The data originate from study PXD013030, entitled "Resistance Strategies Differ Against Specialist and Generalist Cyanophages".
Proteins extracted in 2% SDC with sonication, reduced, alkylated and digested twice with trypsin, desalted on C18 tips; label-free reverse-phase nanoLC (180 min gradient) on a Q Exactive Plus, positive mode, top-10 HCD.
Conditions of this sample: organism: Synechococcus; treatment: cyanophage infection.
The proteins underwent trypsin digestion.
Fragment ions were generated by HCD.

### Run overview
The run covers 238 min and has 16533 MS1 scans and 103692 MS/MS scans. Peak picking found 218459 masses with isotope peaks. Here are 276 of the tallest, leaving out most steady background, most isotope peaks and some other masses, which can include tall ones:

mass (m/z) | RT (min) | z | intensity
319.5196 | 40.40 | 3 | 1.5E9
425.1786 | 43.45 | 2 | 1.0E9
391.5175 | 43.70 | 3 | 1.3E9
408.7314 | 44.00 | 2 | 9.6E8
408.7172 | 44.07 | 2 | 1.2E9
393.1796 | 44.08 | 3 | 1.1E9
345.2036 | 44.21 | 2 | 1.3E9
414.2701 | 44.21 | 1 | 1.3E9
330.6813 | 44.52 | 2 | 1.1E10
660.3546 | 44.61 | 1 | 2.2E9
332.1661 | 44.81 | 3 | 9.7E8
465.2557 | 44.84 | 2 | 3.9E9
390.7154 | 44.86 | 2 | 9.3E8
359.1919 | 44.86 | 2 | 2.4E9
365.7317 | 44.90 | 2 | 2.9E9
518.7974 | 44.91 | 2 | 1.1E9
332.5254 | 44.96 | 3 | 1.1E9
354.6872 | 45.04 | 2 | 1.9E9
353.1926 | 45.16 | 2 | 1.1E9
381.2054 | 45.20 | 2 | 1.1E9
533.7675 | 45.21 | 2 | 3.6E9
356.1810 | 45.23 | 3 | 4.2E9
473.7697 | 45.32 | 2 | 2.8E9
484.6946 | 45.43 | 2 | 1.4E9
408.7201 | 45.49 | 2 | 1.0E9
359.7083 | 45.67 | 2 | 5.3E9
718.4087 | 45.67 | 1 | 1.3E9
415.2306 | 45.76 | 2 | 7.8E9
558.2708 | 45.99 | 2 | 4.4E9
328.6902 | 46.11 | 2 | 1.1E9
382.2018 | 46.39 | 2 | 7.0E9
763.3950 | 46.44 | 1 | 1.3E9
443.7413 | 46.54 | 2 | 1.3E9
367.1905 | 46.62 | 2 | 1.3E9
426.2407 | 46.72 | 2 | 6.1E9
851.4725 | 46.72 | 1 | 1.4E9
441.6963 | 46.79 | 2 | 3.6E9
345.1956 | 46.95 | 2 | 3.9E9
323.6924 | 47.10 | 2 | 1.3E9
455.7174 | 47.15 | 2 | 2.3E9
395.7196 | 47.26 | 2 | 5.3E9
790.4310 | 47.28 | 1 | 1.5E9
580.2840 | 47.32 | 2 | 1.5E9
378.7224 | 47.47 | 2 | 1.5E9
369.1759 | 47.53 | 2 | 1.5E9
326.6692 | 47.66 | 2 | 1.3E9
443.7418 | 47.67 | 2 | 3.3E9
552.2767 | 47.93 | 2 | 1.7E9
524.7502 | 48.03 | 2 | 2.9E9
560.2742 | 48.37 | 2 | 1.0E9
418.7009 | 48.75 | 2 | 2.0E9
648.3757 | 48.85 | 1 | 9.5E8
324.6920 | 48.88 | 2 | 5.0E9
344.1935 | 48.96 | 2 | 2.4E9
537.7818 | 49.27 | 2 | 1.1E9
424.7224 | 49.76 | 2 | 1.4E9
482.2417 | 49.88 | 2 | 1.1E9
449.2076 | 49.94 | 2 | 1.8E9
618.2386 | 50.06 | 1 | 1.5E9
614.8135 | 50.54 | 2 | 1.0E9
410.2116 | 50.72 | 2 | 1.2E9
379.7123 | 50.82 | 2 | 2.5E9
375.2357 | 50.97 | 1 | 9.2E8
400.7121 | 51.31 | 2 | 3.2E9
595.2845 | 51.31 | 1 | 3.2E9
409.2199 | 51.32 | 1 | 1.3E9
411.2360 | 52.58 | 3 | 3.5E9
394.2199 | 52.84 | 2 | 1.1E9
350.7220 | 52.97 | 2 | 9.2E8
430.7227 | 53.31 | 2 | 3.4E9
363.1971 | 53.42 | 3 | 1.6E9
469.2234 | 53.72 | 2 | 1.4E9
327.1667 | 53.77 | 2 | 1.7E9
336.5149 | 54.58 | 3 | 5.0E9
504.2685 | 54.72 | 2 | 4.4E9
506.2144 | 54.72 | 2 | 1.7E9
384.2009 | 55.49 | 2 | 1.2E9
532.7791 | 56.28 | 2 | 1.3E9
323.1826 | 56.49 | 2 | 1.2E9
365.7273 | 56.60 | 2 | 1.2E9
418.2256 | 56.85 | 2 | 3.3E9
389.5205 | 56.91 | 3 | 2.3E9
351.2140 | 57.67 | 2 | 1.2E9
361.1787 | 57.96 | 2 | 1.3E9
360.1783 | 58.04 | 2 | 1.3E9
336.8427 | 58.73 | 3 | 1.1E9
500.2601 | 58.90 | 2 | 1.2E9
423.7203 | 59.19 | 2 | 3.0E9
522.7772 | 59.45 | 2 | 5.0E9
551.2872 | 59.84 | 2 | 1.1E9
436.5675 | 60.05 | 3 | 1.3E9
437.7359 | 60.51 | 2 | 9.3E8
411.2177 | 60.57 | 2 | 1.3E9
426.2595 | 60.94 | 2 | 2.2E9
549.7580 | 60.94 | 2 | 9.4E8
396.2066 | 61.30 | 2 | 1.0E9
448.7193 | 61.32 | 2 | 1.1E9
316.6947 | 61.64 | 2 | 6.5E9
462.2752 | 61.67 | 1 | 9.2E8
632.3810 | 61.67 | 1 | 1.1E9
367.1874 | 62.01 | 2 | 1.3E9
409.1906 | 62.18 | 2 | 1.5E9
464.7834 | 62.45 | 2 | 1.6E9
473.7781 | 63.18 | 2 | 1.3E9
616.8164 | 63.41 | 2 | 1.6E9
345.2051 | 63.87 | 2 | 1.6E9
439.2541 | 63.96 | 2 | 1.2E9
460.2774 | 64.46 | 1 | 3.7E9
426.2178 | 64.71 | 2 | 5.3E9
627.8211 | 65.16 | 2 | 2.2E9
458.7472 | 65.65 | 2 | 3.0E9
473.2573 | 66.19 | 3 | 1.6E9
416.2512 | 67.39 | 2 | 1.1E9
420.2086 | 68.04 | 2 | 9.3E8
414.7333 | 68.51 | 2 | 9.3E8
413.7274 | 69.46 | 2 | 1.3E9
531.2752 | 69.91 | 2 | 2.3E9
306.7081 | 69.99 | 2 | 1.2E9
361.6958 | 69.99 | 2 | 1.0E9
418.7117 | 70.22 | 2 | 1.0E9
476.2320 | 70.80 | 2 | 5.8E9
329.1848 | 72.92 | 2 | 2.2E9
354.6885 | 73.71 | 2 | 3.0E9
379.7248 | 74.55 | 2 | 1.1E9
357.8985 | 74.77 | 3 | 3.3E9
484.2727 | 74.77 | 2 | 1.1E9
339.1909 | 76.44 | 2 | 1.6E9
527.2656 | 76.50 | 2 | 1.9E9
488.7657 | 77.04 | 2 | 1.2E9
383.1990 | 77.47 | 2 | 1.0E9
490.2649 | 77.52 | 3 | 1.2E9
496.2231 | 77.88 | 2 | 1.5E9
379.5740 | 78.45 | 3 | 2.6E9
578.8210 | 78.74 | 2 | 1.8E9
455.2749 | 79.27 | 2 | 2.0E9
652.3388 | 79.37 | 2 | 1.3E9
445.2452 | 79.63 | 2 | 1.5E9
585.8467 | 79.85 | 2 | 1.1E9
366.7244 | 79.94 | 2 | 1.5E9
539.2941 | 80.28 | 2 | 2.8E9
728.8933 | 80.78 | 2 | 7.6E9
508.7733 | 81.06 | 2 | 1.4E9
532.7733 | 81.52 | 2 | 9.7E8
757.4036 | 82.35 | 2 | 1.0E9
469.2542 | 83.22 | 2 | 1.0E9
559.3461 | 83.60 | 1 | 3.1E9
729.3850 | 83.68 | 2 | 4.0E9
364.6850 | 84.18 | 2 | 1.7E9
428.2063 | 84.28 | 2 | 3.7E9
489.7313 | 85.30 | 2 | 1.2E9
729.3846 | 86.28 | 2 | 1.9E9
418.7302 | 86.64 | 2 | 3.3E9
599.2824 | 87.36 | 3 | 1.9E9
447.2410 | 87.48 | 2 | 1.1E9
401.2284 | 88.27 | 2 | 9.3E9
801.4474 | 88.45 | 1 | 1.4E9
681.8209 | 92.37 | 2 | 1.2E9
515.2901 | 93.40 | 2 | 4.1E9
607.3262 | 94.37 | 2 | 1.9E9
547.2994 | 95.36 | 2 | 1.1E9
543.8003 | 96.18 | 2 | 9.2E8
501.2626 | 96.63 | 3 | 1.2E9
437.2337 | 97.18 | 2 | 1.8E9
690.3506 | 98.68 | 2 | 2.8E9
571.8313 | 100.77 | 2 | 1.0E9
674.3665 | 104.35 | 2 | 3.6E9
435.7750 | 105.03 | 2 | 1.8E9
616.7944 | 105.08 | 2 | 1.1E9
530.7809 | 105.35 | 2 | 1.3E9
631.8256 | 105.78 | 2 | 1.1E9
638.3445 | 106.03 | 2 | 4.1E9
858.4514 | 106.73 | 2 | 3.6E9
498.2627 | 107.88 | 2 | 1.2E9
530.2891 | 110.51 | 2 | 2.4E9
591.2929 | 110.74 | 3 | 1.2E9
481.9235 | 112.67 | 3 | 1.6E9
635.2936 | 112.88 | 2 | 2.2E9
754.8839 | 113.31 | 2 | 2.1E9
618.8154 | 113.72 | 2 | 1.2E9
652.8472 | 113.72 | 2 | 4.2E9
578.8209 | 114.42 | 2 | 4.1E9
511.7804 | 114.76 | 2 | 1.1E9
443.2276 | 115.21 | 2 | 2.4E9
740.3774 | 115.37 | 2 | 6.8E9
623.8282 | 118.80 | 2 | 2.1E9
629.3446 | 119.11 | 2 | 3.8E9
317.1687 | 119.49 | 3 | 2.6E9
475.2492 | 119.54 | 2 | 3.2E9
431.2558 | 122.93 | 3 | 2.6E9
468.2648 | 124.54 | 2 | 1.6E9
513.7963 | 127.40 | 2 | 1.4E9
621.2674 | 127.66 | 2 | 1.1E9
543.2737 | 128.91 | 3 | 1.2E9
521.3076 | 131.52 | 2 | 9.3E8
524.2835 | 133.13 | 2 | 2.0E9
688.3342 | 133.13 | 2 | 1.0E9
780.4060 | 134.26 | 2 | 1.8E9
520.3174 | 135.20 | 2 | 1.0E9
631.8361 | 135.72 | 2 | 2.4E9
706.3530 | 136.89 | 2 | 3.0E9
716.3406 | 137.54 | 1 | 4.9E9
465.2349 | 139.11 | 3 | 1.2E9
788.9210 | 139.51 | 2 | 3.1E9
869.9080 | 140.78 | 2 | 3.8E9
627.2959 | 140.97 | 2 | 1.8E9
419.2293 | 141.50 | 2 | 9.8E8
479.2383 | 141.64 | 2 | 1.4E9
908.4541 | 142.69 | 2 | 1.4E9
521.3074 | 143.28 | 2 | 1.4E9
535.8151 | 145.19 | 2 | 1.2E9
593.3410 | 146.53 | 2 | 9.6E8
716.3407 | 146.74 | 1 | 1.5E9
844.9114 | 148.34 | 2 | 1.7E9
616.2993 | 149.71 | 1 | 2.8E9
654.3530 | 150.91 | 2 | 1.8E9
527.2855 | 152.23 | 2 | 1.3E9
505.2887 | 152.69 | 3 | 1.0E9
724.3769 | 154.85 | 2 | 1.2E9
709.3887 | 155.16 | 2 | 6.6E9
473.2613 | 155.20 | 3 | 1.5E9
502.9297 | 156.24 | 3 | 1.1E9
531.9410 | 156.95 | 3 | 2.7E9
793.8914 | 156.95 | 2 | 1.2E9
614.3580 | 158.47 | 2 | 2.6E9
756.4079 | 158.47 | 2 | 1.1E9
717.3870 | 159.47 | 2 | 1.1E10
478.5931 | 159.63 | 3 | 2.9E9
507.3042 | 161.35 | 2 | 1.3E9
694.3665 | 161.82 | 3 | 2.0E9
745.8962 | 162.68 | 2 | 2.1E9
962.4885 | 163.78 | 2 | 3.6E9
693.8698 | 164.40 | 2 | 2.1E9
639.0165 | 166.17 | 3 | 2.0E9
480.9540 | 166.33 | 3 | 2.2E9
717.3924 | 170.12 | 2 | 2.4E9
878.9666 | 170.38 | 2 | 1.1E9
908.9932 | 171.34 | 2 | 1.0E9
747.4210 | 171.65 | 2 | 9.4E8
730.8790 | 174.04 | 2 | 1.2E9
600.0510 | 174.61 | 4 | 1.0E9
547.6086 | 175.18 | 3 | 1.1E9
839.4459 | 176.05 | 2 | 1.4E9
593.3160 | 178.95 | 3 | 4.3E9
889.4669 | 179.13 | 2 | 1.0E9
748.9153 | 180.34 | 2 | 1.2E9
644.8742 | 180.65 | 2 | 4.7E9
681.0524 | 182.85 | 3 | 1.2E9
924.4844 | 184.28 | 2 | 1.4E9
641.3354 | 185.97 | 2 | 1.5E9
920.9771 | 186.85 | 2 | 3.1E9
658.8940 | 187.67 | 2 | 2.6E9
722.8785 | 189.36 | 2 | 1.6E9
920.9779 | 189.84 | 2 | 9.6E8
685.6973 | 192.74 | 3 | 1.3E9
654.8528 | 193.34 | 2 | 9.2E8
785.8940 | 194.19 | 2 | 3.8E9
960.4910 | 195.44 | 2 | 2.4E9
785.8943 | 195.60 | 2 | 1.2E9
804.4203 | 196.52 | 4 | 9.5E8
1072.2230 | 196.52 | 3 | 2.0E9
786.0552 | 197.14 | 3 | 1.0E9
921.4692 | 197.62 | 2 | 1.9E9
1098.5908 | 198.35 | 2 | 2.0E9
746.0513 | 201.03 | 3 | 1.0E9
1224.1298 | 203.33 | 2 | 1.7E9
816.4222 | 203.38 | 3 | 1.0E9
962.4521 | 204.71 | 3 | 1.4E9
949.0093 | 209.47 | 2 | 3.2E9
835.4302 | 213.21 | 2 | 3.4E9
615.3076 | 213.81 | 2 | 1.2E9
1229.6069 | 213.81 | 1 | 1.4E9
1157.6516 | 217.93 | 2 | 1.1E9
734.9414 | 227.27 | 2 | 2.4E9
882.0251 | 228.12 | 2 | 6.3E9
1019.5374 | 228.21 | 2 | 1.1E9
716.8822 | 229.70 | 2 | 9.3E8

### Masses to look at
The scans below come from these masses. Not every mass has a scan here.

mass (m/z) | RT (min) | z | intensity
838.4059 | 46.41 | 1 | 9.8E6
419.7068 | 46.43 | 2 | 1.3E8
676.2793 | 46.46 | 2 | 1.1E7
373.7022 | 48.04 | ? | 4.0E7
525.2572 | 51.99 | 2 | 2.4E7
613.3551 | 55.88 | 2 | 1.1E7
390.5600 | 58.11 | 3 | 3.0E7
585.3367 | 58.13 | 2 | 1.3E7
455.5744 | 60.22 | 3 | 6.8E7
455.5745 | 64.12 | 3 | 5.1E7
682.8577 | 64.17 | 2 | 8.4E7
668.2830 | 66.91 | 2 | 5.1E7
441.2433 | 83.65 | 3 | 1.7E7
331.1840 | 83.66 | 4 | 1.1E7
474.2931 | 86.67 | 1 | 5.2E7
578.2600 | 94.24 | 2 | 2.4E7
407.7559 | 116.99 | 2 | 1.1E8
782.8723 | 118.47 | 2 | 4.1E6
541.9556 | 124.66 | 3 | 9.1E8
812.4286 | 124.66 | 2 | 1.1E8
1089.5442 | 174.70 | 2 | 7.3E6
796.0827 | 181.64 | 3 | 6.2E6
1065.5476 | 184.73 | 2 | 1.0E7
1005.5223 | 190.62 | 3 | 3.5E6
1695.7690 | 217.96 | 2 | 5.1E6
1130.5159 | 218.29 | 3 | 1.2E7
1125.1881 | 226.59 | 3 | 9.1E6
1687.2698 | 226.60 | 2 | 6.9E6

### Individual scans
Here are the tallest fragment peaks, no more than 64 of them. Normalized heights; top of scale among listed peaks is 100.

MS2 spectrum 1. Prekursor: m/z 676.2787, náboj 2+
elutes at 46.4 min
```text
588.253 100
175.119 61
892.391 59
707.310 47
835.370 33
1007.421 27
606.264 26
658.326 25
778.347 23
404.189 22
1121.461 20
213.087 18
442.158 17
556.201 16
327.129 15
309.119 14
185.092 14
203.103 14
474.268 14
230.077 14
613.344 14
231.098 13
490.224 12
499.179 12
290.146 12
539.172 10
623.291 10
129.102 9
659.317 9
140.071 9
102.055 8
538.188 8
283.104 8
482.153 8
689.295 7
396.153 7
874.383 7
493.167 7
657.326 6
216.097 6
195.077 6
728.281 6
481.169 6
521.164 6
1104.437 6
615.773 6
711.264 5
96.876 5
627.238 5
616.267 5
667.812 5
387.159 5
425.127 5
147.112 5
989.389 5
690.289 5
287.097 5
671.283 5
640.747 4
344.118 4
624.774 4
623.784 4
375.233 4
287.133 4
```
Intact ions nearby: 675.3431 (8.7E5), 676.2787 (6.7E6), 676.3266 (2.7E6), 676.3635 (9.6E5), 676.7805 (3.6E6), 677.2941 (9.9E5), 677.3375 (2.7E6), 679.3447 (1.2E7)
Potential peptides: {"ETNDGGATW(+15.99)NDR": "90%"}
Peaks accounted for: 588.253: y4-H2O, 175.119: y1, 892.391: y8, 707.310: y5, 835.370: y7, 1007.421: y9, 606.264: y4, 778.347: y6, 404.189: y3, 1121.461: y10, 213.087: b2-H2O, 442.158: b4-H2O, 556.201: b6-H2O, 327.129: b3-H2O, 203.103: a2, 230.077: internal ND, 231.098: b2, 499.179: b5-H2O, 290.146: y2, 102.055: a1, 689.295: y5-H2O, 874.383: y8-H2O, 216.097: internal TN, 728.281: b8-H2O, 1104.437: y10-NH3, 627.238: b7-H2O, 387.159: y3-NH3, 690.289: y5-NH3, 287.097: internal NDG, 344.118: internal NDGG, 287.133: internal GGAT

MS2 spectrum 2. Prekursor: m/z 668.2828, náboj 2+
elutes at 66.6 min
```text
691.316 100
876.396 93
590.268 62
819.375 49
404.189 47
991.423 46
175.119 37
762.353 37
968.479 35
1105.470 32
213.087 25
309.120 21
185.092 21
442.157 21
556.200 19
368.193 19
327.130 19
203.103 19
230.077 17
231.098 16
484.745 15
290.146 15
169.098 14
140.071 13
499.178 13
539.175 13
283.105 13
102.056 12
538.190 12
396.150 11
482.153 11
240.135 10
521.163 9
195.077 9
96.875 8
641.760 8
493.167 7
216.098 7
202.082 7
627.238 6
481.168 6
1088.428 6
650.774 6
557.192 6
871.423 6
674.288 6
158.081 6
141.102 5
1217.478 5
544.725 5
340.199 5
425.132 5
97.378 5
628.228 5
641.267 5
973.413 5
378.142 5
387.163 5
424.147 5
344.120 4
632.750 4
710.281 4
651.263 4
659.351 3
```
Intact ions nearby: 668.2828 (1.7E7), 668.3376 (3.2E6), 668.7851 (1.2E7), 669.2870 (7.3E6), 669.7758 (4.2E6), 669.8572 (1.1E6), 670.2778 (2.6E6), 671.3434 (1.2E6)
Relative to scan 1, this peptide measures about 15.99 Da lighter. Shared peaks include that scan's b2, y1, y2 and y3. Moved by the same mass: that scan's y4 to 590.268, y5 to 691.316, y6 to 762.353, y7 to 819.375, y8 to 876.396.
Potential peptides: {"ETNDGGATWNDR": "99%"}
Peaks accounted for: 691.316: y5, 876.396: y8, 590.268: y4, 819.375: y7, 404.189: y3, 991.423: y9, 175.119: y1, 762.353: y6, 1105.470: y10, 213.087: b2-H2O, 442.157: b4-H2O, 556.200: b6-H2O, 327.130: b3-H2O, 203.103: a2, 230.077: internal ND, 231.098: b2, 290.146: y2, 499.178: b5-H2O, 102.056: a1, 216.098: internal TN, 202.082: internal ND-CO, 627.238: b7-H2O, 674.288: y5-NH3, 544.725: y10-NH3++, 973.413: y9-H2O, 387.163: y3-NH3, 344.120: internal NDGG
Likely also present: PAAQPPDNEIQR [z=2] - 169.098: b2, 240.135: b3, 368.193: b4, 659.351: y5, 871.423: y7, 968.479: y8

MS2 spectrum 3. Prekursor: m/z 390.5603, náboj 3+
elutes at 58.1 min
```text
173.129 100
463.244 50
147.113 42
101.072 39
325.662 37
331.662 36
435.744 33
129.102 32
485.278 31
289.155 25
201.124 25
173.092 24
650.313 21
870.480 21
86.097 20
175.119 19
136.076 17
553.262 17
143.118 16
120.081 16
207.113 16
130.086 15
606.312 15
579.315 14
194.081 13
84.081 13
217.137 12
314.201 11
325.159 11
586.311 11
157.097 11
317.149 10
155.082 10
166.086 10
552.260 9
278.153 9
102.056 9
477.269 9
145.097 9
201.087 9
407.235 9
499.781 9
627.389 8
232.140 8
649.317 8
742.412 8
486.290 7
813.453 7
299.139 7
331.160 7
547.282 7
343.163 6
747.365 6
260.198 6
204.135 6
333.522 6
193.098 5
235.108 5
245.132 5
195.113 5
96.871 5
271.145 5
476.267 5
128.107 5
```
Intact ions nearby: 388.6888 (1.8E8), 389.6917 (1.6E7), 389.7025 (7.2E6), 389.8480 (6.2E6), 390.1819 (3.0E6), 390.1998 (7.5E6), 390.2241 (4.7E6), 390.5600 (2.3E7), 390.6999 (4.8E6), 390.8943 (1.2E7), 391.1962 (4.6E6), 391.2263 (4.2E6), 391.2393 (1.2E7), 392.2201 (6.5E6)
Potential peptides: {"TVVGAN(+0.98)NRPLK": "95%"}
Peaks accounted for: 173.129: a2, 147.113: y1, 435.744: y8++, 129.102: y1-H2O, 485.278: y9++, 201.124: b2, 870.480: y8, 86.097: immonium L/I, 130.086: y1-NH3, 84.081: immonium K-NH3, 314.201: y5++, 407.235: y7++, 627.389: y5, 813.453: y7, 343.163: internal VGAN(+0.98), 260.198: y2

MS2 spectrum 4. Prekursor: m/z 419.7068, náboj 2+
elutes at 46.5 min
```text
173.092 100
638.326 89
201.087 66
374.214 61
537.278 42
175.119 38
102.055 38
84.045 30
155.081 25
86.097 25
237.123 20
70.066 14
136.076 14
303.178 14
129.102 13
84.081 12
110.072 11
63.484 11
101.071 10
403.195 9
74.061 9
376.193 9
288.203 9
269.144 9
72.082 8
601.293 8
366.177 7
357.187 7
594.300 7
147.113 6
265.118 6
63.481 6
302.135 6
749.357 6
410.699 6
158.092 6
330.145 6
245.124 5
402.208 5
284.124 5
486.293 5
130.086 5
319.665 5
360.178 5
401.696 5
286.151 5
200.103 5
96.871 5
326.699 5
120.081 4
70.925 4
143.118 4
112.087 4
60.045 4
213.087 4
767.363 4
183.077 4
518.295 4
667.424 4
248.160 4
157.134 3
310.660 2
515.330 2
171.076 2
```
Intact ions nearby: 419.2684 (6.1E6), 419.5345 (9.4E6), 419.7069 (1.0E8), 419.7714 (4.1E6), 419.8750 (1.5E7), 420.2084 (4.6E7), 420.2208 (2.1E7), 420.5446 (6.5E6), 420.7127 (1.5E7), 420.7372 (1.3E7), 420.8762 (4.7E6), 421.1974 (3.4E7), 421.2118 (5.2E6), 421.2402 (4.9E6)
Potential peptides: {"AETYAQR": "99%"}
Peaks accounted for: 173.092: a2, 638.326: y5, 201.087: b2, 374.214: y3, 537.278: y4, 175.119: y1, 102.055: immonium E, 84.045: immonium E-H2O, 237.123: internal TY-CO, 136.076: immonium Y, 303.178: y2, 101.071: immonium Q, 74.061: immonium T, 269.144: y4++, 357.187: y3-NH3, 265.118: internal TY, 302.135: b3, 749.357: y6-H2O, 410.699: parent-H2O++, 158.092: y1-NH3, 284.124: b3-H2O, 319.665: y5++, 286.151: y2-NH3, 200.103: internal AQ, 112.087: immonium R-NH3, 767.363: y6, 183.077: b2-H2O, 310.660: y5-H2O++

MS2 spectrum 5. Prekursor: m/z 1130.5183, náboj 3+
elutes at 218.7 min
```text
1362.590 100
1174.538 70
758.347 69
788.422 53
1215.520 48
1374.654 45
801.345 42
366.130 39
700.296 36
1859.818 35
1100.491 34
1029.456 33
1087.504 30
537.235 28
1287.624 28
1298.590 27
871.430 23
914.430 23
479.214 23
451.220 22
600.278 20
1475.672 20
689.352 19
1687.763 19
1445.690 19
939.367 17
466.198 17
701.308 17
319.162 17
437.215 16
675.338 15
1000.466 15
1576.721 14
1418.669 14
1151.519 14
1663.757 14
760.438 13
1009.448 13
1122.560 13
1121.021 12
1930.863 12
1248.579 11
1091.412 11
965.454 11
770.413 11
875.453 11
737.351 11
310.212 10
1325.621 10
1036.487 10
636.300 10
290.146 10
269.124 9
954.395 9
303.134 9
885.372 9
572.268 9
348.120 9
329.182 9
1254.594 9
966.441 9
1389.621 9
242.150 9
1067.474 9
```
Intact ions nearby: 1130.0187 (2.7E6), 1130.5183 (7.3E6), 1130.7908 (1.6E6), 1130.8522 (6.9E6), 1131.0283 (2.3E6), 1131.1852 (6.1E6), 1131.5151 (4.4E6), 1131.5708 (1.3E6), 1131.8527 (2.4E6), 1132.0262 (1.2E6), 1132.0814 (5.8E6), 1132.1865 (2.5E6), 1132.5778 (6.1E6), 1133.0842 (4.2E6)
Potential peptides: {"YSDLPLVSTDYAGTNESTIFDADLTYAM(+15.99)GDK": "99%"}
Peaks accounted for: 1362.590: y12, 788.422: b7, 1215.520: y11, 801.345: y7, 366.130: b3, 700.296: y6, 1100.491: y10, 1029.456: y9, 537.235: y5, 1298.590: y12-CH4SO, 914.430: y8, 479.214: b4, 451.220: a4, 1475.672: y13, 689.352: b6, 466.198: y4, 319.162: y3, 1576.721: y14, 1151.519: y11-CH4SO, 1663.757: y15, 965.454: y9-CH4SO, 770.413: b7-H2O, 875.453: b8, 737.351: y7-CH4SO, 310.212: internal PLV, 1325.621: b12, 636.300: y6-CH4SO, 269.124: y5++, 348.120: b3-H2O, 1254.594: b11

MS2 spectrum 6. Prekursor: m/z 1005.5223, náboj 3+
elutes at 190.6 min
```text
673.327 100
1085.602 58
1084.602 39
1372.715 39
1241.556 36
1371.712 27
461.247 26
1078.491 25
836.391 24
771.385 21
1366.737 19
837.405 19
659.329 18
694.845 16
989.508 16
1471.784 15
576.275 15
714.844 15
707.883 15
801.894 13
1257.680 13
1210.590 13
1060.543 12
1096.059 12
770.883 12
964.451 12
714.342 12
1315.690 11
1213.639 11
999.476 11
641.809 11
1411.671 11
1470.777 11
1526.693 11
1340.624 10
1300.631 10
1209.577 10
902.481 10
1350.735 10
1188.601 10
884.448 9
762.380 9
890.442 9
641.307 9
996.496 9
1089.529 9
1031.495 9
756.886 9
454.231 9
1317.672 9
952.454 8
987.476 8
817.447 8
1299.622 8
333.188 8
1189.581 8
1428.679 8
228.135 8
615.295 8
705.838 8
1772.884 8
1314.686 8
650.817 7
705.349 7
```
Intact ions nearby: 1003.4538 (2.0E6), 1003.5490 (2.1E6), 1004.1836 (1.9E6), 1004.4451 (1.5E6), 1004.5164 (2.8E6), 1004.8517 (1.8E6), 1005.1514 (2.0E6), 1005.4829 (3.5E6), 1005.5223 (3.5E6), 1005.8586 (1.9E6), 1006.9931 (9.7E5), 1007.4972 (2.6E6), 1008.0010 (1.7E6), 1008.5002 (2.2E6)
Potential peptides: {"SAPAPSSDSPLGAAPQLDPNQAGVVVAGPWR selected as M+2": "45%", "another sequence or form": "55%"}
Peaks accounted for: 1210.590: b14 M+1, 1209.577: b14, 902.481: y17++, 1350.735: y13, 228.135: a3

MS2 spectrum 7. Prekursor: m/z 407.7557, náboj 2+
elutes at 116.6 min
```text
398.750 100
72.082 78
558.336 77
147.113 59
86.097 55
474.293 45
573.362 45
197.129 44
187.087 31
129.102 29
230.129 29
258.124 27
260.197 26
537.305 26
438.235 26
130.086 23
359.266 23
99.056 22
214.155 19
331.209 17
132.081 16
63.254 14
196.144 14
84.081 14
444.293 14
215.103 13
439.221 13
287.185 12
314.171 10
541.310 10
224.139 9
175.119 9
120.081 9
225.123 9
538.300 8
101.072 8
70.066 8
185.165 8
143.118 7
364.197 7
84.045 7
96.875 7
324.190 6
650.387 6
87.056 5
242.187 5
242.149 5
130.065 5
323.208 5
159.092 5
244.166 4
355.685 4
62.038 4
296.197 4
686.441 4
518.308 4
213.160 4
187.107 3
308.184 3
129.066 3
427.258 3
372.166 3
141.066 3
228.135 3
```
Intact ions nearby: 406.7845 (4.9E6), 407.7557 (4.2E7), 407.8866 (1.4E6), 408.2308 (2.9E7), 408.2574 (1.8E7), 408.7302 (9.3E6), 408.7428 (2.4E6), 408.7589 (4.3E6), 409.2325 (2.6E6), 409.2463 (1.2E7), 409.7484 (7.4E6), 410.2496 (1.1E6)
Potential peptides: {"QLVDVLK": "99%"}
Peaks accounted for: 398.750: parent-H2O++, 72.082: immonium V, 147.113: y1, 86.097: immonium L/I, 474.293: y4, 573.362: y5, 129.102: y1-H2O, 260.197: y2, 537.305: b5-H2O, 438.235: b4-H2O, 130.086: y1-NH3, 359.266: y3, 214.155: a2, 84.081: immonium K-NH3, 215.103: internal VD, 439.221: b4-NH3, 287.185: y5++, 314.171: internal VDV, 224.139: b2-H2O, 225.123: b2-NH3, 101.072: a1, 185.165: internal LV-CO, 84.045: immonium Q-NH3, 324.190: b3-NH3, 650.387: b6-H2O, 242.187: y2-H2O, 242.149: b2, 323.208: b3-H2O, 686.441: y6, 213.160: internal LV, 187.107: internal VD-CO, 427.258: internal LVDV
Likely also present: AWNLGVR [z=2] - 175.119: y1, 258.124: b2, 331.209: y3, 372.166: b3, 444.293: y4, 558.336: y5

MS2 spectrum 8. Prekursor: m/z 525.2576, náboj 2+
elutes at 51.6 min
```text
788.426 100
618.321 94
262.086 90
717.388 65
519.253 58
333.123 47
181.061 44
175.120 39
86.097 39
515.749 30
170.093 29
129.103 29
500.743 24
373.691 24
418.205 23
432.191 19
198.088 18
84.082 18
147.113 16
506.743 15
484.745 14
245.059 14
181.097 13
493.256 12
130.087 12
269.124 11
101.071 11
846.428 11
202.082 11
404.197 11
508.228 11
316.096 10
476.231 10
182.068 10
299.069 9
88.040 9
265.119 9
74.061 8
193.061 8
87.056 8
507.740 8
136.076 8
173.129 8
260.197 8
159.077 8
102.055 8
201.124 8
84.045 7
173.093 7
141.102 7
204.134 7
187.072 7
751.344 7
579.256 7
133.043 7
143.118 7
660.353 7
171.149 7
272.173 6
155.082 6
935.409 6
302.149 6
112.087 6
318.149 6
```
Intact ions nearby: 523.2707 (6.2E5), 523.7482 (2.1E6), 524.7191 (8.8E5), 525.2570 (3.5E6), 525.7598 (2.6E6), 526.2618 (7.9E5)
Potential peptides: {"NM(+15.99)AVVTGADR": "99%"}
Peaks accounted for: 788.426: y8, 618.321: y6, 262.086: b2, 717.388: y7, 519.253: y5, 333.123: b3, 175.120: y1, 418.205: y4, 432.191: b4, 198.088: b2-CH4SO, 245.059: b2-NH3, 493.256: parent-CH4SO++, 269.124: b3-CH4SO, 404.197: a4, 316.096: b3-NH3, 88.040: immonium D, 74.061: immonium T, 87.056: a1, 173.129: internal VT-CO, 159.077: internal TG, 201.124: internal VT, 187.072: internal AD, 112.087: immonium R-NH3, 318.149: internal M(+15.99)AV

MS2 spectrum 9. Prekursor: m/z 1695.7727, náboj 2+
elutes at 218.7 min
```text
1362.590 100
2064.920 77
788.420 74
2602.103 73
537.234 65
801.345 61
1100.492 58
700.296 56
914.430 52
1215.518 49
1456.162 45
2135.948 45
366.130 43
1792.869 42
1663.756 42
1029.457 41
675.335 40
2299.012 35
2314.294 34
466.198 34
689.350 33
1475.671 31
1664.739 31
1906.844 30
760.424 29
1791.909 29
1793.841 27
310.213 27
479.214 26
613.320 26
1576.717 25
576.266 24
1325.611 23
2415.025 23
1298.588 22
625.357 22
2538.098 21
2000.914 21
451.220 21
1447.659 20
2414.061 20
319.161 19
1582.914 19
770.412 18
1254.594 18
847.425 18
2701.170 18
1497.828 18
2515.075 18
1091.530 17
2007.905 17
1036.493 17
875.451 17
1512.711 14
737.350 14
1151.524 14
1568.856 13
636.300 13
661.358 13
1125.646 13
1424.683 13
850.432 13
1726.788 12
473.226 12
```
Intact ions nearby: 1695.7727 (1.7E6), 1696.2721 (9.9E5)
Potential peptides: {"YSDLPLVSTDYAGTNESTIFDADLTYAM(+15.99)GDK selected as M+1": "99%"}
Peaks accounted for: 1362.590: y12, 2064.920: y19, 788.420: b7, 2602.103: y24, 537.234: y5, 801.345: y7, 1100.492: y10, 700.296: y6, 914.430: y8, 1215.518: y11, 1456.162: y27++, 2135.948: y20, 366.130: b3, 1663.756: y15, 1029.457: y9, 2299.012: y21, 466.198: y4, 689.350: b6, 1475.671: y13, 1906.844: y17, 760.424: a7, 310.213: internal PLV, 479.214: b4, 613.320: internal PLVSTD, 1576.717: y14, 576.266: b5, 1325.611: b12, 1298.588: y12-CH4SO, 2000.914: y19-CH4SO, 451.220: a4, 1447.659: y27-NH3++, 2414.061: y22, 319.161: y3, 770.412: b7-H2O, 1254.594: b11, 2701.170: y25, 2515.075: y23, 1091.530: b10, 2007.905: y18, 1036.493: y10-CH4SO, 875.451: b8, 1512.711: y28++, 737.350: y7-CH4SO, 1151.524: y11-CH4SO, 636.300: y6-CH4SO, 661.358: a6, 850.432: y8-CH4SO, 1726.788: b16

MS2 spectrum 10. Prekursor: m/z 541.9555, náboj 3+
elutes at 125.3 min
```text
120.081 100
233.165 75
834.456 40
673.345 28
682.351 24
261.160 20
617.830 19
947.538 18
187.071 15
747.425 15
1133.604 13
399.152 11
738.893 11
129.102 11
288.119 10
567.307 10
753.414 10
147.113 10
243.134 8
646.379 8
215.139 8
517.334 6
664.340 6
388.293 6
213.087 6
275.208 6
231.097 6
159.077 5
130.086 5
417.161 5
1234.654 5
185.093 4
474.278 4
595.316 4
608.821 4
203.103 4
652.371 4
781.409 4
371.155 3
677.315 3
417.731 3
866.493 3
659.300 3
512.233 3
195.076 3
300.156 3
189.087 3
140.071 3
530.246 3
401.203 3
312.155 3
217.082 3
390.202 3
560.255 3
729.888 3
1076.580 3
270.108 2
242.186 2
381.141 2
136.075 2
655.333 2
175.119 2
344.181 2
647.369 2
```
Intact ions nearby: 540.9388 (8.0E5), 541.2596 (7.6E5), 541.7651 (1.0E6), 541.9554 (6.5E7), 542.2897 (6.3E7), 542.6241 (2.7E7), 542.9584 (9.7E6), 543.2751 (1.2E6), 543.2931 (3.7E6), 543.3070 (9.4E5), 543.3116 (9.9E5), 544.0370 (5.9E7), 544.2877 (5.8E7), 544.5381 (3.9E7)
Potential peptides: {"FLETGELSTEELKK": "99%"}
Peaks accounted for: 120.081: immonium F, 233.165: a2, 834.456: y7, 673.345: y12-H2O++, 682.351: y12++, 261.160: b2, 617.830: y11++, 947.538: y8, 187.071: internal GE, 747.425: y6, 1133.604: y10, 738.893: y13++, 129.102: y1-H2O, 288.119: internal ETG, 567.307: y10++, 147.113: y1, 243.134: internal LE, 646.379: y5, 215.139: internal LE-CO, 517.334: y4, 388.293: y3, 213.087: internal ET-H2O, 275.208: y2, 231.097: internal ET, 159.077: internal TG, 130.086: y1-NH3, 417.161: internal ETGE, 1234.654: y11, 474.278: y8++, 608.821: y11-H2O++, 203.103: internal ET-CO, 677.315: b6, 417.731: y7++, 659.300: b6-H2O, 300.156: internal GEL, 189.087: internal ST, 401.203: internal LETG, 390.202: b3, 729.888: y13-H2O++, 1076.580: y9, 270.108: internal ETG-H2O, 242.186: internal LK, 344.181: internal LET

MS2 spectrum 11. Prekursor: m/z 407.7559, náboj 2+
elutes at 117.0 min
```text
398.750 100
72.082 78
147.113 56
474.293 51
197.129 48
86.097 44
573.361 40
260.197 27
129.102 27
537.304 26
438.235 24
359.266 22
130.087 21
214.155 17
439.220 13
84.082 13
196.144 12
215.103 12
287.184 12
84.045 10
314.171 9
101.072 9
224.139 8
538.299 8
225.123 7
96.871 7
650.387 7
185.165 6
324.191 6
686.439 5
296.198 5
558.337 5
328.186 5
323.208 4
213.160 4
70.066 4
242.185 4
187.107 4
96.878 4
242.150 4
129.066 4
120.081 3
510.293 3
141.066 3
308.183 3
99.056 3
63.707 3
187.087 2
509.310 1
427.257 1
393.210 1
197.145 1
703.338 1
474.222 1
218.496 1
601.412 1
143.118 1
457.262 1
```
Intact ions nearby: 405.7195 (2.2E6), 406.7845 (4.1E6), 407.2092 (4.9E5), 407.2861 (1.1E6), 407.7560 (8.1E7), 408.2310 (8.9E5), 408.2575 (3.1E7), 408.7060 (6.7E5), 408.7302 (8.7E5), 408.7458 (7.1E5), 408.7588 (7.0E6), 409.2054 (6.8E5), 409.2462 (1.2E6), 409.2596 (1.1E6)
Same precursor as scan 7 and at about the same time. The peaks in common include scan 7's b2, y1, y2, y3, y4, y5, y5++ and y6.
Potential peptides: {"QLVDVLK": "99%"}
Peaks accounted for: 398.750: parent-H2O++, 72.082: immonium V, 147.113: y1, 474.293: y4, 86.097: immonium L/I, 573.361: y5, 260.197: y2, 129.102: y1-H2O, 537.304: b5-H2O, 438.235: b4-H2O, 359.266: y3, 130.087: y1-NH3, 214.155: a2, 439.220: b4-NH3, 84.082: immonium K-NH3, 215.103: internal VD, 287.184: y5++, 84.045: immonium Q-NH3, 314.171: internal VDV, 101.072: a1, 224.139: b2-H2O, 225.123: b2-NH3, 650.387: b6-H2O, 185.165: internal LV-CO, 324.191: b3-NH3, 686.439: y6, 328.186: internal LVD, 323.208: b3-H2O, 213.160: internal LV, 242.185: y2-H2O, 187.107: internal VD-CO, 242.150: b2, 427.257: internal LVDV, 457.262: y4-NH3

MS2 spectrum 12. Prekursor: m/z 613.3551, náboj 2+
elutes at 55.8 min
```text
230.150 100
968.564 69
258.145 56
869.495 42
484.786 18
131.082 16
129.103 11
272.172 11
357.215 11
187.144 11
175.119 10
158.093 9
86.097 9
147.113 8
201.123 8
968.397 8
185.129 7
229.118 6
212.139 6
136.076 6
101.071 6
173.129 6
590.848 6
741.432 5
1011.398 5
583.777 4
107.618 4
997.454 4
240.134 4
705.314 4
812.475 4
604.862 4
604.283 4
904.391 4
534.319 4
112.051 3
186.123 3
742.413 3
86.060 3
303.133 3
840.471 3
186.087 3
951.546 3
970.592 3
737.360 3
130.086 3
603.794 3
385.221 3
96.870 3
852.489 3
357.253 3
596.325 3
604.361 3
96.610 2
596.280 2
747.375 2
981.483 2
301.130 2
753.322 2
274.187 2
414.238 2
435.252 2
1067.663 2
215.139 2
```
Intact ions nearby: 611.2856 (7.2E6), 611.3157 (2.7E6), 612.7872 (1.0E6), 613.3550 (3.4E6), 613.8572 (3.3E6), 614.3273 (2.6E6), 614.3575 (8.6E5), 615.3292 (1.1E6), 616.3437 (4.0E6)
Relative to scan 3, this peptide measures about 56.04 Da heavier. Shared peaks include scan 3's y1. Shifted by that mass, divided by the ion's charge: that scan's y7 to 869.495 (y8 here), y7++ to 435.252 (y8++ here).
Potential peptides: {"(+57.02)-TVVGANNRPLK": "75%", "another sequence or form": "25%"}
Peaks accounted for: 230.150: a2, 968.564: y9, 258.145: b2, 869.495: y8, 484.786: y9++, 131.082: a1, 129.103: y1-H2O, 357.215: b3, 158.093: internal AN-CO, 86.097: immonium L/I, 147.113: y1, 741.432: y6, 240.134: b2-H2O, 812.475: y7, 534.319: y10++, 186.087: internal AN, 951.546: y9-NH3, 130.086: y1-NH3, 357.253: y3, 414.238: b4, 435.252: y8++

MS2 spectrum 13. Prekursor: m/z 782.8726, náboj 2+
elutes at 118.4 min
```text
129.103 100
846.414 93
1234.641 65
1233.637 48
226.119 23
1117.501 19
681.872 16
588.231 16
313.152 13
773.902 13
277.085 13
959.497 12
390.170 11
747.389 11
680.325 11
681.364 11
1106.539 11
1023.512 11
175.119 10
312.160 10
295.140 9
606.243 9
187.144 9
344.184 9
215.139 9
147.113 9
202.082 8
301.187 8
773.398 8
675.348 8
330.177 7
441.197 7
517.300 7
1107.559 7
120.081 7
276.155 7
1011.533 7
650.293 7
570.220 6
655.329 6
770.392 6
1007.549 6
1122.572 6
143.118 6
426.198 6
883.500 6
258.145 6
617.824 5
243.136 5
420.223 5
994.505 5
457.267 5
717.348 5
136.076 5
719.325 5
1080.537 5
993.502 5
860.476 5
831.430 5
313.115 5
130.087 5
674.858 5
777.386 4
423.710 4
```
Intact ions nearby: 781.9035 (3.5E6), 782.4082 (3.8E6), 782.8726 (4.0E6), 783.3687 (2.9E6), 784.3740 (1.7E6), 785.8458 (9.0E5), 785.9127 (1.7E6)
Potential peptides: {"ESLEM(+15.99)IPVQM(+15.99)AER": "90%"}
Peaks accounted for: 846.414: y7, 588.231: b5-H2O, 959.497: y8, 390.170: internal LEM(+15.99), 1106.539: y9, 175.119: y1, 606.243: b5, 441.197: b4-H2O, 650.293: y5, 655.329: b6-CH4SO, 719.325: b6, 423.710: y7++
Likely also present: SNKPEFITEIQEK [z=2] - 147.113: y1, 202.082: b2, 276.155: y2, 330.177: b3, 517.300: y4, 747.389: y6, 860.476: y7, 1233.637: y10

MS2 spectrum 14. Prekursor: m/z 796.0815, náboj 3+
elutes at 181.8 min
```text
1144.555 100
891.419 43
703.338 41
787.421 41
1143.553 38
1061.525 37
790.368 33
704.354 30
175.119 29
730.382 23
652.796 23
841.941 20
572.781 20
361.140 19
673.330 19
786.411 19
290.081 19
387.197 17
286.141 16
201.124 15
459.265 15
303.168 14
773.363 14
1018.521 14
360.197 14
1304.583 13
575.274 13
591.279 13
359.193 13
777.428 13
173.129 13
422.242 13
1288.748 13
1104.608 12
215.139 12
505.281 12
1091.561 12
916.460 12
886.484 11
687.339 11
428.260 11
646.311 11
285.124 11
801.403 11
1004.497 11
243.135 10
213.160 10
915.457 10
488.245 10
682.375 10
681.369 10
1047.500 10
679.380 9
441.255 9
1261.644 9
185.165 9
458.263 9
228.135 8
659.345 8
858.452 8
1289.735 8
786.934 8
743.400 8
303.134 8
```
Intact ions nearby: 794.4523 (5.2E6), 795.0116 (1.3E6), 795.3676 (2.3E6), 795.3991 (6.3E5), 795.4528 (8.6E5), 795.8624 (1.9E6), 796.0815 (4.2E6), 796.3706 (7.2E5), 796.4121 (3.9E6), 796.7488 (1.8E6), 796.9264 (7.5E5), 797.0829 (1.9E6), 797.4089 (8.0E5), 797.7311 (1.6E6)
Potential peptides: {"LESNFLPAGPVTVGITSGASTPDR": "99%"}
Peaks accounted for: 891.419: y9, 703.338: y7, 1143.553: y12-NH3, 1061.525: y11, 790.368: y8, 704.354: b6, 175.119: y1, 841.941: y18++, 387.197: y3, 286.141: internal STP, 575.274: y5, 591.279: b5, 359.193: internal GITS, 422.242: internal PAGPV, 215.139: a2, 687.339: b6-NH3, 646.311: y6, 801.403: b7, 1004.497: y10, 243.135: b2, 488.245: y4, 1261.644: y13

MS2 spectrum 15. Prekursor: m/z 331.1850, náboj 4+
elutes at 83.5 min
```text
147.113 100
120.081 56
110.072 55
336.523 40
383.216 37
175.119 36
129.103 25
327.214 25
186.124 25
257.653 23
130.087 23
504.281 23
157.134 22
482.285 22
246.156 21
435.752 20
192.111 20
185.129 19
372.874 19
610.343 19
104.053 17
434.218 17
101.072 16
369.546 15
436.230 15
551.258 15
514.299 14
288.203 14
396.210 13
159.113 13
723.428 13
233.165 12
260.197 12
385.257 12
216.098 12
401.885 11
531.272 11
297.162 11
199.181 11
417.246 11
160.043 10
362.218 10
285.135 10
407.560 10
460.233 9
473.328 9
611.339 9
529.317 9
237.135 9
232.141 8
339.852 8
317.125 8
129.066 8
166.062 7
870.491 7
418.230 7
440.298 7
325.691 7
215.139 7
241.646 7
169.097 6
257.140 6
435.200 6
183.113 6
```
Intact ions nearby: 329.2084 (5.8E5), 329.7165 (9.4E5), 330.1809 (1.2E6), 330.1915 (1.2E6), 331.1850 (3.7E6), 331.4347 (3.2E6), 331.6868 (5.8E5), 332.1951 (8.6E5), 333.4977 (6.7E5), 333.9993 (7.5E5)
Potential peptides: {"TNVHFLQVHAR": "99%"}
Peaks accounted for: 120.081: immonium F, 110.072: immonium H, 336.523: y8+++, 383.216: y3, 175.119: y1, 504.281: y8++, 482.285: y4, 246.156: y2, 435.752: y7++, 192.111: y3++, 610.343: y5, 434.218: b4-H2O, 101.072: immonium Q, 369.546: y9+++, 436.230: internal QVHA, 723.428: y6, 216.098: b2, 297.162: y5-NH3++, 362.218: y6++, 285.135: internal HF, 407.560: y10+++, 237.135: internal VH, 870.491: y7, 241.646: y4++, 257.140: internal HF-CO, 435.200: b4-NH3

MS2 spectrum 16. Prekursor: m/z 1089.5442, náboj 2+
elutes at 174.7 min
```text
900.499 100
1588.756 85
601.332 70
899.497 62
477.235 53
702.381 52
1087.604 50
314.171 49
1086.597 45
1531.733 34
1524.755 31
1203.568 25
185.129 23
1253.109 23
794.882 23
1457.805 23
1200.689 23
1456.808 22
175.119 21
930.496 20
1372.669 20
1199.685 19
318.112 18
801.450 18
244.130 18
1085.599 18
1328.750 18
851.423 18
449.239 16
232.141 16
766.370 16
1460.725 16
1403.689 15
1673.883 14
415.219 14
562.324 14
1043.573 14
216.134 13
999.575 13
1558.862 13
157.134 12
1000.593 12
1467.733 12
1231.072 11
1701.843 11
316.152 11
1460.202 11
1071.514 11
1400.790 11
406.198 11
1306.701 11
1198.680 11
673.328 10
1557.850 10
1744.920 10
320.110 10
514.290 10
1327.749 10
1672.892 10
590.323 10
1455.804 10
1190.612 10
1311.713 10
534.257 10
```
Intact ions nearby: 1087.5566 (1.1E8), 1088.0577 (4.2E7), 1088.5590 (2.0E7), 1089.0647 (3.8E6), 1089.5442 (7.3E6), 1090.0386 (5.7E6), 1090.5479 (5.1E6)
Potential peptides: {"ALEYIGPDEM(+15.99)LEVTPESIR": "90%"}
Peaks accounted for: 1588.756: y14, 601.332: y5, 477.235: b4, 702.381: y6, 314.171: b3, 1531.733: y13, 1524.755: y14-CH4SO, 185.129: b2, 794.882: y14++, 175.119: y1, 930.496: y8, 801.450: y7, 851.423: y15++, 449.239: a4, 766.370: y13++, 562.324: a5, 1043.573: y9, 157.134: a2, 1467.733: y13-CH4SO, 1701.843: y15, 406.198: internal LEY, 590.323: b5, 1190.612: y10

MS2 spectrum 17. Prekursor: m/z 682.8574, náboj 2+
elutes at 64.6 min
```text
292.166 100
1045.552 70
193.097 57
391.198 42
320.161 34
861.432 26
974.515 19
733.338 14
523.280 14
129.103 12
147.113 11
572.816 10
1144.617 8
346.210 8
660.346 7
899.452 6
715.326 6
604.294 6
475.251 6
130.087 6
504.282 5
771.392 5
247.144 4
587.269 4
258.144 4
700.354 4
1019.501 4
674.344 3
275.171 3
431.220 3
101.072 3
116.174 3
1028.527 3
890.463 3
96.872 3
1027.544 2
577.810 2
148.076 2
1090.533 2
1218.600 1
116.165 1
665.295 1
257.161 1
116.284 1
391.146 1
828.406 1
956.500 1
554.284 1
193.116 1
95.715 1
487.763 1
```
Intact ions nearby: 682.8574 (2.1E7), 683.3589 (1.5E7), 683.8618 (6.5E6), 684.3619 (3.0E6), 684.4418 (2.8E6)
Potential peptides: {"(+57.02)-YVAIKEEEAQK": "85%", "another sequence or form": "15%"}
Peaks accounted for: 292.166: a2, 1045.552: y9, 193.097: a1, 391.198: b3, 320.161: b2, 861.432: y7, 974.515: y8, 733.338: y6, 523.280: y9++, 129.103: y1-H2O, 147.113: y1, 572.816: y10++, 1144.617: y10, 346.210: y3, 715.326: y6-H2O, 604.294: y5, 475.251: y4, 130.087: y1-NH3, 504.282: b4, 587.269: y5-NH3, 258.144: y2-NH3, 1019.501: b8, 674.344: parent-NH3++, 275.171: y2, 431.220: y7++, 101.072: immonium Q, 1028.527: y9-NH3, 890.463: b7, 1027.544: y9-H2O, 1090.533: b9, 1218.600: b10, 257.161: y2-H2O, 956.500: y8-H2O, 487.763: y8++

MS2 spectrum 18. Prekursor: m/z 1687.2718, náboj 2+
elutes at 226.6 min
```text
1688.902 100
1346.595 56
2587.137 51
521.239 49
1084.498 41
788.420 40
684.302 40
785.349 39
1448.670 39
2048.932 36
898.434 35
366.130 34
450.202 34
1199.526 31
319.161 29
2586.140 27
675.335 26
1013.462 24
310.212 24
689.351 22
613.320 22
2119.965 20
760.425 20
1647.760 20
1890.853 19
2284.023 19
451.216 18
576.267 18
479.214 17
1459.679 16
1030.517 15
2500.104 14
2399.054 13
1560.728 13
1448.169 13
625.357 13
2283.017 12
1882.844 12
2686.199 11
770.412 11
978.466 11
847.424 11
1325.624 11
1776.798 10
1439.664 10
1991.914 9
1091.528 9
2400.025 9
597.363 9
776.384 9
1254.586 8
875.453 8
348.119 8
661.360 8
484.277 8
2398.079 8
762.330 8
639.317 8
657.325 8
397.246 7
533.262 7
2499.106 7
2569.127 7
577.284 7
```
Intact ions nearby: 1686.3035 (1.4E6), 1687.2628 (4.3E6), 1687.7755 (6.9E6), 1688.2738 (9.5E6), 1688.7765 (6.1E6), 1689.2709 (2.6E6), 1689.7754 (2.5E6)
Against scan 5, this peptide measures about 16.00 Da lighter. The peaks in common include that scan's b3, b4, b6, b7, b8, b11, b12 and y3. Moved by the same mass: scan 5's y4 to 450.202, y5 to 521.239, y6 to 684.302, y7 to 785.349, y8 to 898.434.
Potential peptides: {"YSDLPLVSTDYAGTNESTIFDADLTYAMGDK": "99%"}
Peaks accounted for: 1346.595: y12, 2587.137: y24 M+1, 521.239: y5, 1084.498: y10, 788.420: b7, 684.302: y6, 785.349: y7, 1448.670: y27++ M+1, 2048.932: y19, 898.434: y8, 366.130: b3, 450.202: y4, 1199.526: y11, 319.161: y3, 2586.140: y24, 1013.462: y9, 310.212: internal PLV, 689.351: b6, 613.320: internal PLVSTD, 2119.965: y20, 760.425: a7, 1647.760: y15, 1890.853: y17, 2284.023: y21 M+1, 451.216: a4, 576.267: b5, 479.214: b4, 1459.679: y13, 2500.104: y23 M+1, 1560.728: y14, 1448.169: y27++, 2283.017: y21, 770.412: b7-H2O, 1325.624: b12, 1776.798: y16, 1439.664: y27-NH3++, 1091.528: b10, 1254.586: b11, 875.453: b8, 348.119: b3-H2O, 661.360: a6, 397.246: internal PLVS, 2499.106: y23

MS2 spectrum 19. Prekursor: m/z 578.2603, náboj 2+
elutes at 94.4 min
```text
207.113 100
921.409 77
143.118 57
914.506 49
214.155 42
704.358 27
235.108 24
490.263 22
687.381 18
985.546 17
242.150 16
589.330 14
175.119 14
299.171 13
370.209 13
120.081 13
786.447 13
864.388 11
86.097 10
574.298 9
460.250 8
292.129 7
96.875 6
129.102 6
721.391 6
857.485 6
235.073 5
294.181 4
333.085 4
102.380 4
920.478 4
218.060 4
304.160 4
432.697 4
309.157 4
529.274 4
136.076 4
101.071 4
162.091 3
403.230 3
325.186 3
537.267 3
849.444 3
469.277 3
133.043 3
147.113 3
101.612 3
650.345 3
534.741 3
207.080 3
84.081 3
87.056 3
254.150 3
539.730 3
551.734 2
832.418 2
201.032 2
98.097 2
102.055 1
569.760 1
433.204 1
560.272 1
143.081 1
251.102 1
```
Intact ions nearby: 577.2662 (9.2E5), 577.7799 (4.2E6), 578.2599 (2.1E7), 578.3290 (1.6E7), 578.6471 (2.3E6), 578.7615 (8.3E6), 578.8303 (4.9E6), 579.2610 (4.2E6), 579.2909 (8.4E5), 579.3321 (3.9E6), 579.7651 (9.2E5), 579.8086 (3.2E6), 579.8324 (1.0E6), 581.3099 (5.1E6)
Potential peptides: {"SFGC(+57.02)DVSVER": "99%"}
Peaks accounted for: 207.113: a2, 921.409: y8, 704.358: y6, 235.108: b2, 490.263: y4, 589.330: y5, 175.119: y1, 120.081: immonium F, 864.388: y7, 292.129: b3, 333.085: internal GC(+57.02)D, 218.060: internal GC(+57.02), 304.160: y2, 432.697: y7++, 403.230: y3, 133.043: immonium C(cam), 534.741: y9++, 102.055: immonium E

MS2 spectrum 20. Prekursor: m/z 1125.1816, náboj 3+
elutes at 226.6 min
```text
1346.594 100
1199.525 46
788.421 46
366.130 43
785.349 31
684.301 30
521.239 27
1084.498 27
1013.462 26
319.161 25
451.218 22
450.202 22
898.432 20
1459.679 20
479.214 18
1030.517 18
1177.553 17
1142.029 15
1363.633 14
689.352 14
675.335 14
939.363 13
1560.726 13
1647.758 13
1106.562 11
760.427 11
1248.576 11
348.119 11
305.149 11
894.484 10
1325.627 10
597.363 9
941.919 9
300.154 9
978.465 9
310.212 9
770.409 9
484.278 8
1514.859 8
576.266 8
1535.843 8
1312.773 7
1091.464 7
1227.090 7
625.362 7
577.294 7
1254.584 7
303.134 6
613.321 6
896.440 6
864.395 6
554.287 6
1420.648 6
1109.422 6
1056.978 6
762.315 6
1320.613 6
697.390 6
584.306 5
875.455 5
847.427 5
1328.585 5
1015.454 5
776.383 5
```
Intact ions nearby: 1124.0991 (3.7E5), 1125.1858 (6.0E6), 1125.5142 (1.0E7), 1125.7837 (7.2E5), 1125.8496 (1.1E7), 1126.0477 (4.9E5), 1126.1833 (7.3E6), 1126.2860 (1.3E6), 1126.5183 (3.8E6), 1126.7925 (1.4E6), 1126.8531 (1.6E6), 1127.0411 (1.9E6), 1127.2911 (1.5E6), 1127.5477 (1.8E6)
The same neutral mass as scan 18, at another charge and at about the same time. Recurring here: scan 18's y8, y9, y10, y11, y12, y13, y14 and y15.
Potential peptides: {"YSDLPLVSTDYAGTNESTIFDADLTYAMGDK": "99%"}
Peaks accounted for: 1346.594: y12, 1199.525: y11, 788.421: b7, 366.130: b3, 785.349: y7, 684.301: y6, 521.239: y5, 1084.498: y10, 1013.462: y9, 319.161: y3, 451.218: a4, 450.202: y4, 898.432: y8, 1459.679: y13, 479.214: b4, 689.352: b6, 1560.726: y14, 1647.758: y15, 760.427: a7, 348.119: b3-H2O, 1325.627: b12, 300.154: internal ADL, 310.212: internal PLV, 770.409: b7-H2O, 576.266: b5, 1254.584: b11, 613.321: internal PLVSTD, 875.455: b8, 1328.585: y12-H2O

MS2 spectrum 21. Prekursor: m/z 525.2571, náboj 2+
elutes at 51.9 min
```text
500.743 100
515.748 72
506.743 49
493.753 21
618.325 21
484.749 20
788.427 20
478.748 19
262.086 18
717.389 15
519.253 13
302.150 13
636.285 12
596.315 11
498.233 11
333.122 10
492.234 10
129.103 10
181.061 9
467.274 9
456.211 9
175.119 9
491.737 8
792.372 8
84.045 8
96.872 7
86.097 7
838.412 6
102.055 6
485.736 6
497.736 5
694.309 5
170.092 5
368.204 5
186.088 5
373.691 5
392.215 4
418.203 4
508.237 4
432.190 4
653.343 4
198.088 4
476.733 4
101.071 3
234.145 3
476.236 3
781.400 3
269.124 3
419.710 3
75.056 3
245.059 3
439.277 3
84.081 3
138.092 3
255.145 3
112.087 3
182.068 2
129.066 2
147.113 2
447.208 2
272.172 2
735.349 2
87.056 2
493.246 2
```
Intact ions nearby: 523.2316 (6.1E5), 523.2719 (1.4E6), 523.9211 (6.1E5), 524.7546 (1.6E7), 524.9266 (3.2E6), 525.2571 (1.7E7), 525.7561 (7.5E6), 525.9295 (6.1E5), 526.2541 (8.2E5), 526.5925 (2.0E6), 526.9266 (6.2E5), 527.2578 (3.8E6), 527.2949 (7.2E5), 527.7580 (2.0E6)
Same precursor as scan 8 and at about the same time. Shared peaks include scan 8's b3, b4, y1, y4, y5, y6, y7 and y8.
Potential peptides: {"NM(+15.99)AVVTGADR": "99%"}
Peaks accounted for: 618.325: y6, 788.427: y8, 262.086: b2, 717.389: y7, 519.253: y5, 333.122: b3, 175.119: y1, 418.203: y4, 432.190: b4, 198.088: b2-CH4SO, 269.124: b3-CH4SO, 245.059: b2-NH3, 112.087: immonium R-NH3, 87.056: a1

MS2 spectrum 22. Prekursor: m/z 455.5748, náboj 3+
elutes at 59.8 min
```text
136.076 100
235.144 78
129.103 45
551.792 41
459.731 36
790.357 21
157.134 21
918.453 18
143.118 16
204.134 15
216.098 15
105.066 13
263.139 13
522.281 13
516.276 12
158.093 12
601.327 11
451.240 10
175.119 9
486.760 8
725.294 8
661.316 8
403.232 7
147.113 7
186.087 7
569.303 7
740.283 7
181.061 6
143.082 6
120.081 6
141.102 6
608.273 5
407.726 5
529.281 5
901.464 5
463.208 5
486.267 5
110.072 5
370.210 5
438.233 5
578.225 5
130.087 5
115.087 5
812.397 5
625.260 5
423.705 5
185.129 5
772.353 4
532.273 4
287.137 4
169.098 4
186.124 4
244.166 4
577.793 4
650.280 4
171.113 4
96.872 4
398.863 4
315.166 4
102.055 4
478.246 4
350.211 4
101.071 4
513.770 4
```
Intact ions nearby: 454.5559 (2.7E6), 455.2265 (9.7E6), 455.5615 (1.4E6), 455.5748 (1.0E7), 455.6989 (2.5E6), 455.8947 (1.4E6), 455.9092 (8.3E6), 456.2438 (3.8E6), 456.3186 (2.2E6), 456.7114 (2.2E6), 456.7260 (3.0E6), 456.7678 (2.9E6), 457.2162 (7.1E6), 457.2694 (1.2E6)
Potential peptides: {"YVAIKEEEAQK(+57.02)": "45%", "YVAIKEEE(+57.02)AQK": "5%", "another sequence or form": "50%"}
Peaks accounted for, assuming the first: 136.076: immonium Y, 235.144: a2, 551.792: y9++, 459.731: y7++, 790.357: y6, 157.134: internal AI-CO, 918.453: y7, 143.118: internal VA-CO, 204.134: y1, 263.139: b2, 516.276: y8++, 601.327: y10++, 661.316: y5, 403.232: y3, 185.129: internal AI, 772.353: y6-H2O, 532.273: y4, 186.124: y1-H2O, 171.113: internal VA, 315.166: y2-NH3, 102.055: immonium E, 101.071: immonium Q

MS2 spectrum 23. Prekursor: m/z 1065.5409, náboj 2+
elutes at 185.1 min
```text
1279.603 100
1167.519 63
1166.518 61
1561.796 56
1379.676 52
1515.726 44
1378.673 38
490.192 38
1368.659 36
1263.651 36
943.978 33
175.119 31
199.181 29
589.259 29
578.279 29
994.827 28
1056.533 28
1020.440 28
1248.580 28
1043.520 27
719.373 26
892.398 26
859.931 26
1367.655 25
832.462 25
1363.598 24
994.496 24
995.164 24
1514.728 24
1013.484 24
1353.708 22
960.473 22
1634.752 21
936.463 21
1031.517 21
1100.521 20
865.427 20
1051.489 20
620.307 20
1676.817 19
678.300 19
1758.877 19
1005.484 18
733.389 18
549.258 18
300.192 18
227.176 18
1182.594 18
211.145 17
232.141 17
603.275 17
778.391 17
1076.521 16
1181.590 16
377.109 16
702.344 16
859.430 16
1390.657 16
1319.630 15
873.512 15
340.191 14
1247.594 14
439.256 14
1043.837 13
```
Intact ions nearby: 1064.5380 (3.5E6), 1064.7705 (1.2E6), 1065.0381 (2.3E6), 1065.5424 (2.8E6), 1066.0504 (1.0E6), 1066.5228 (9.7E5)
Potential peptides: {"YLRGQTIEDERC(+57.02)YIVGR selected as M+2": "30%", "SVLAPSIAAAFSPGQMPEAQ(+0.98)R selected as M+1": "20%", "SVLAPSIAAAFSPGQ(+0.98)MPEAQR selected as M+1": "15%", "SVLAPSIAAAFSPGQMPEAQR selected as M+2": "5%", "another sequence or form": "30%"}
Peaks accounted for, assuming the first: 175.119: y1, 719.373: b6, 832.462: b7, 232.141: y2, 1076.521: b9, 702.344: b6-NH3

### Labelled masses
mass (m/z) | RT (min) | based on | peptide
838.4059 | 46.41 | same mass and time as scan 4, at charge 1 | AETYAQR
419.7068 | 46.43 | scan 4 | AETYAQR
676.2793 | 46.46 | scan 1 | ETNDGGATW(+15.99)NDR
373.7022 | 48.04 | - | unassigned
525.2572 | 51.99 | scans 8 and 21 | NM(+15.99)AVVTGADR
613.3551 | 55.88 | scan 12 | (+57.02)-TVVGANNRPLK (uncertain)
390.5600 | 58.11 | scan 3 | TVVGAN(+0.98)NRPLK
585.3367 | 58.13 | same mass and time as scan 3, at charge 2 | TVVGAN(+0.98)NRPLK
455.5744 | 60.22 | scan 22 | YVAIKEEEAQK(+57.02) (only a guess)
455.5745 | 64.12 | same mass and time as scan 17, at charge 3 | (+57.02)-YVAIKEEEAQK
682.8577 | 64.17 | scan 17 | (+57.02)-YVAIKEEEAQK
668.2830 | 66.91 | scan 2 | ETNDGGATWNDR
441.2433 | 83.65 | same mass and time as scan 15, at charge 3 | TNVHFLQVHAR
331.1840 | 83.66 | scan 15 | TNVHFLQVHAR
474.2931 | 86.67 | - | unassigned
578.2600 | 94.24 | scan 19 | SFGC(+57.02)DVSVER
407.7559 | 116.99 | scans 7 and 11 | QLVDVLK
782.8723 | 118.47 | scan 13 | ESLEM(+15.99)IPVQM(+15.99)AER
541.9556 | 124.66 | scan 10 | FLETGELSTEELKK
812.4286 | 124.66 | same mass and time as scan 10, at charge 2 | FLETGELSTEELKK
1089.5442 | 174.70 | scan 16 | ALEYIGPDEM(+15.99)LEVTPESIR
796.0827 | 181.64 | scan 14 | LESNFLPAGPVTVGITSGASTPDR
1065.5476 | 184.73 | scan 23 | YLRGQTIEDERC(+57.02)YIVGR selected as M+2 (only a guess)
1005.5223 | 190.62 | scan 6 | SAPAPSSDSPLGAAPQLDPNQAGVVVAGPWR selected as M+2 (only a guess)
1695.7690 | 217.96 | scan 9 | YSDLPLVSTDYAGTNESTIFDADLTYAM(+15.99)GDK selected as M+1
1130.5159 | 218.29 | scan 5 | YSDLPLVSTDYAGTNESTIFDADLTYAM(+15.99)GDK
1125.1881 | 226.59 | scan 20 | YSDLPLVSTDYAGTNESTIFDADLTYAMGDK
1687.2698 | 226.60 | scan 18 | YSDLPLVSTDYAGTNESTIFDADLTYAMGDK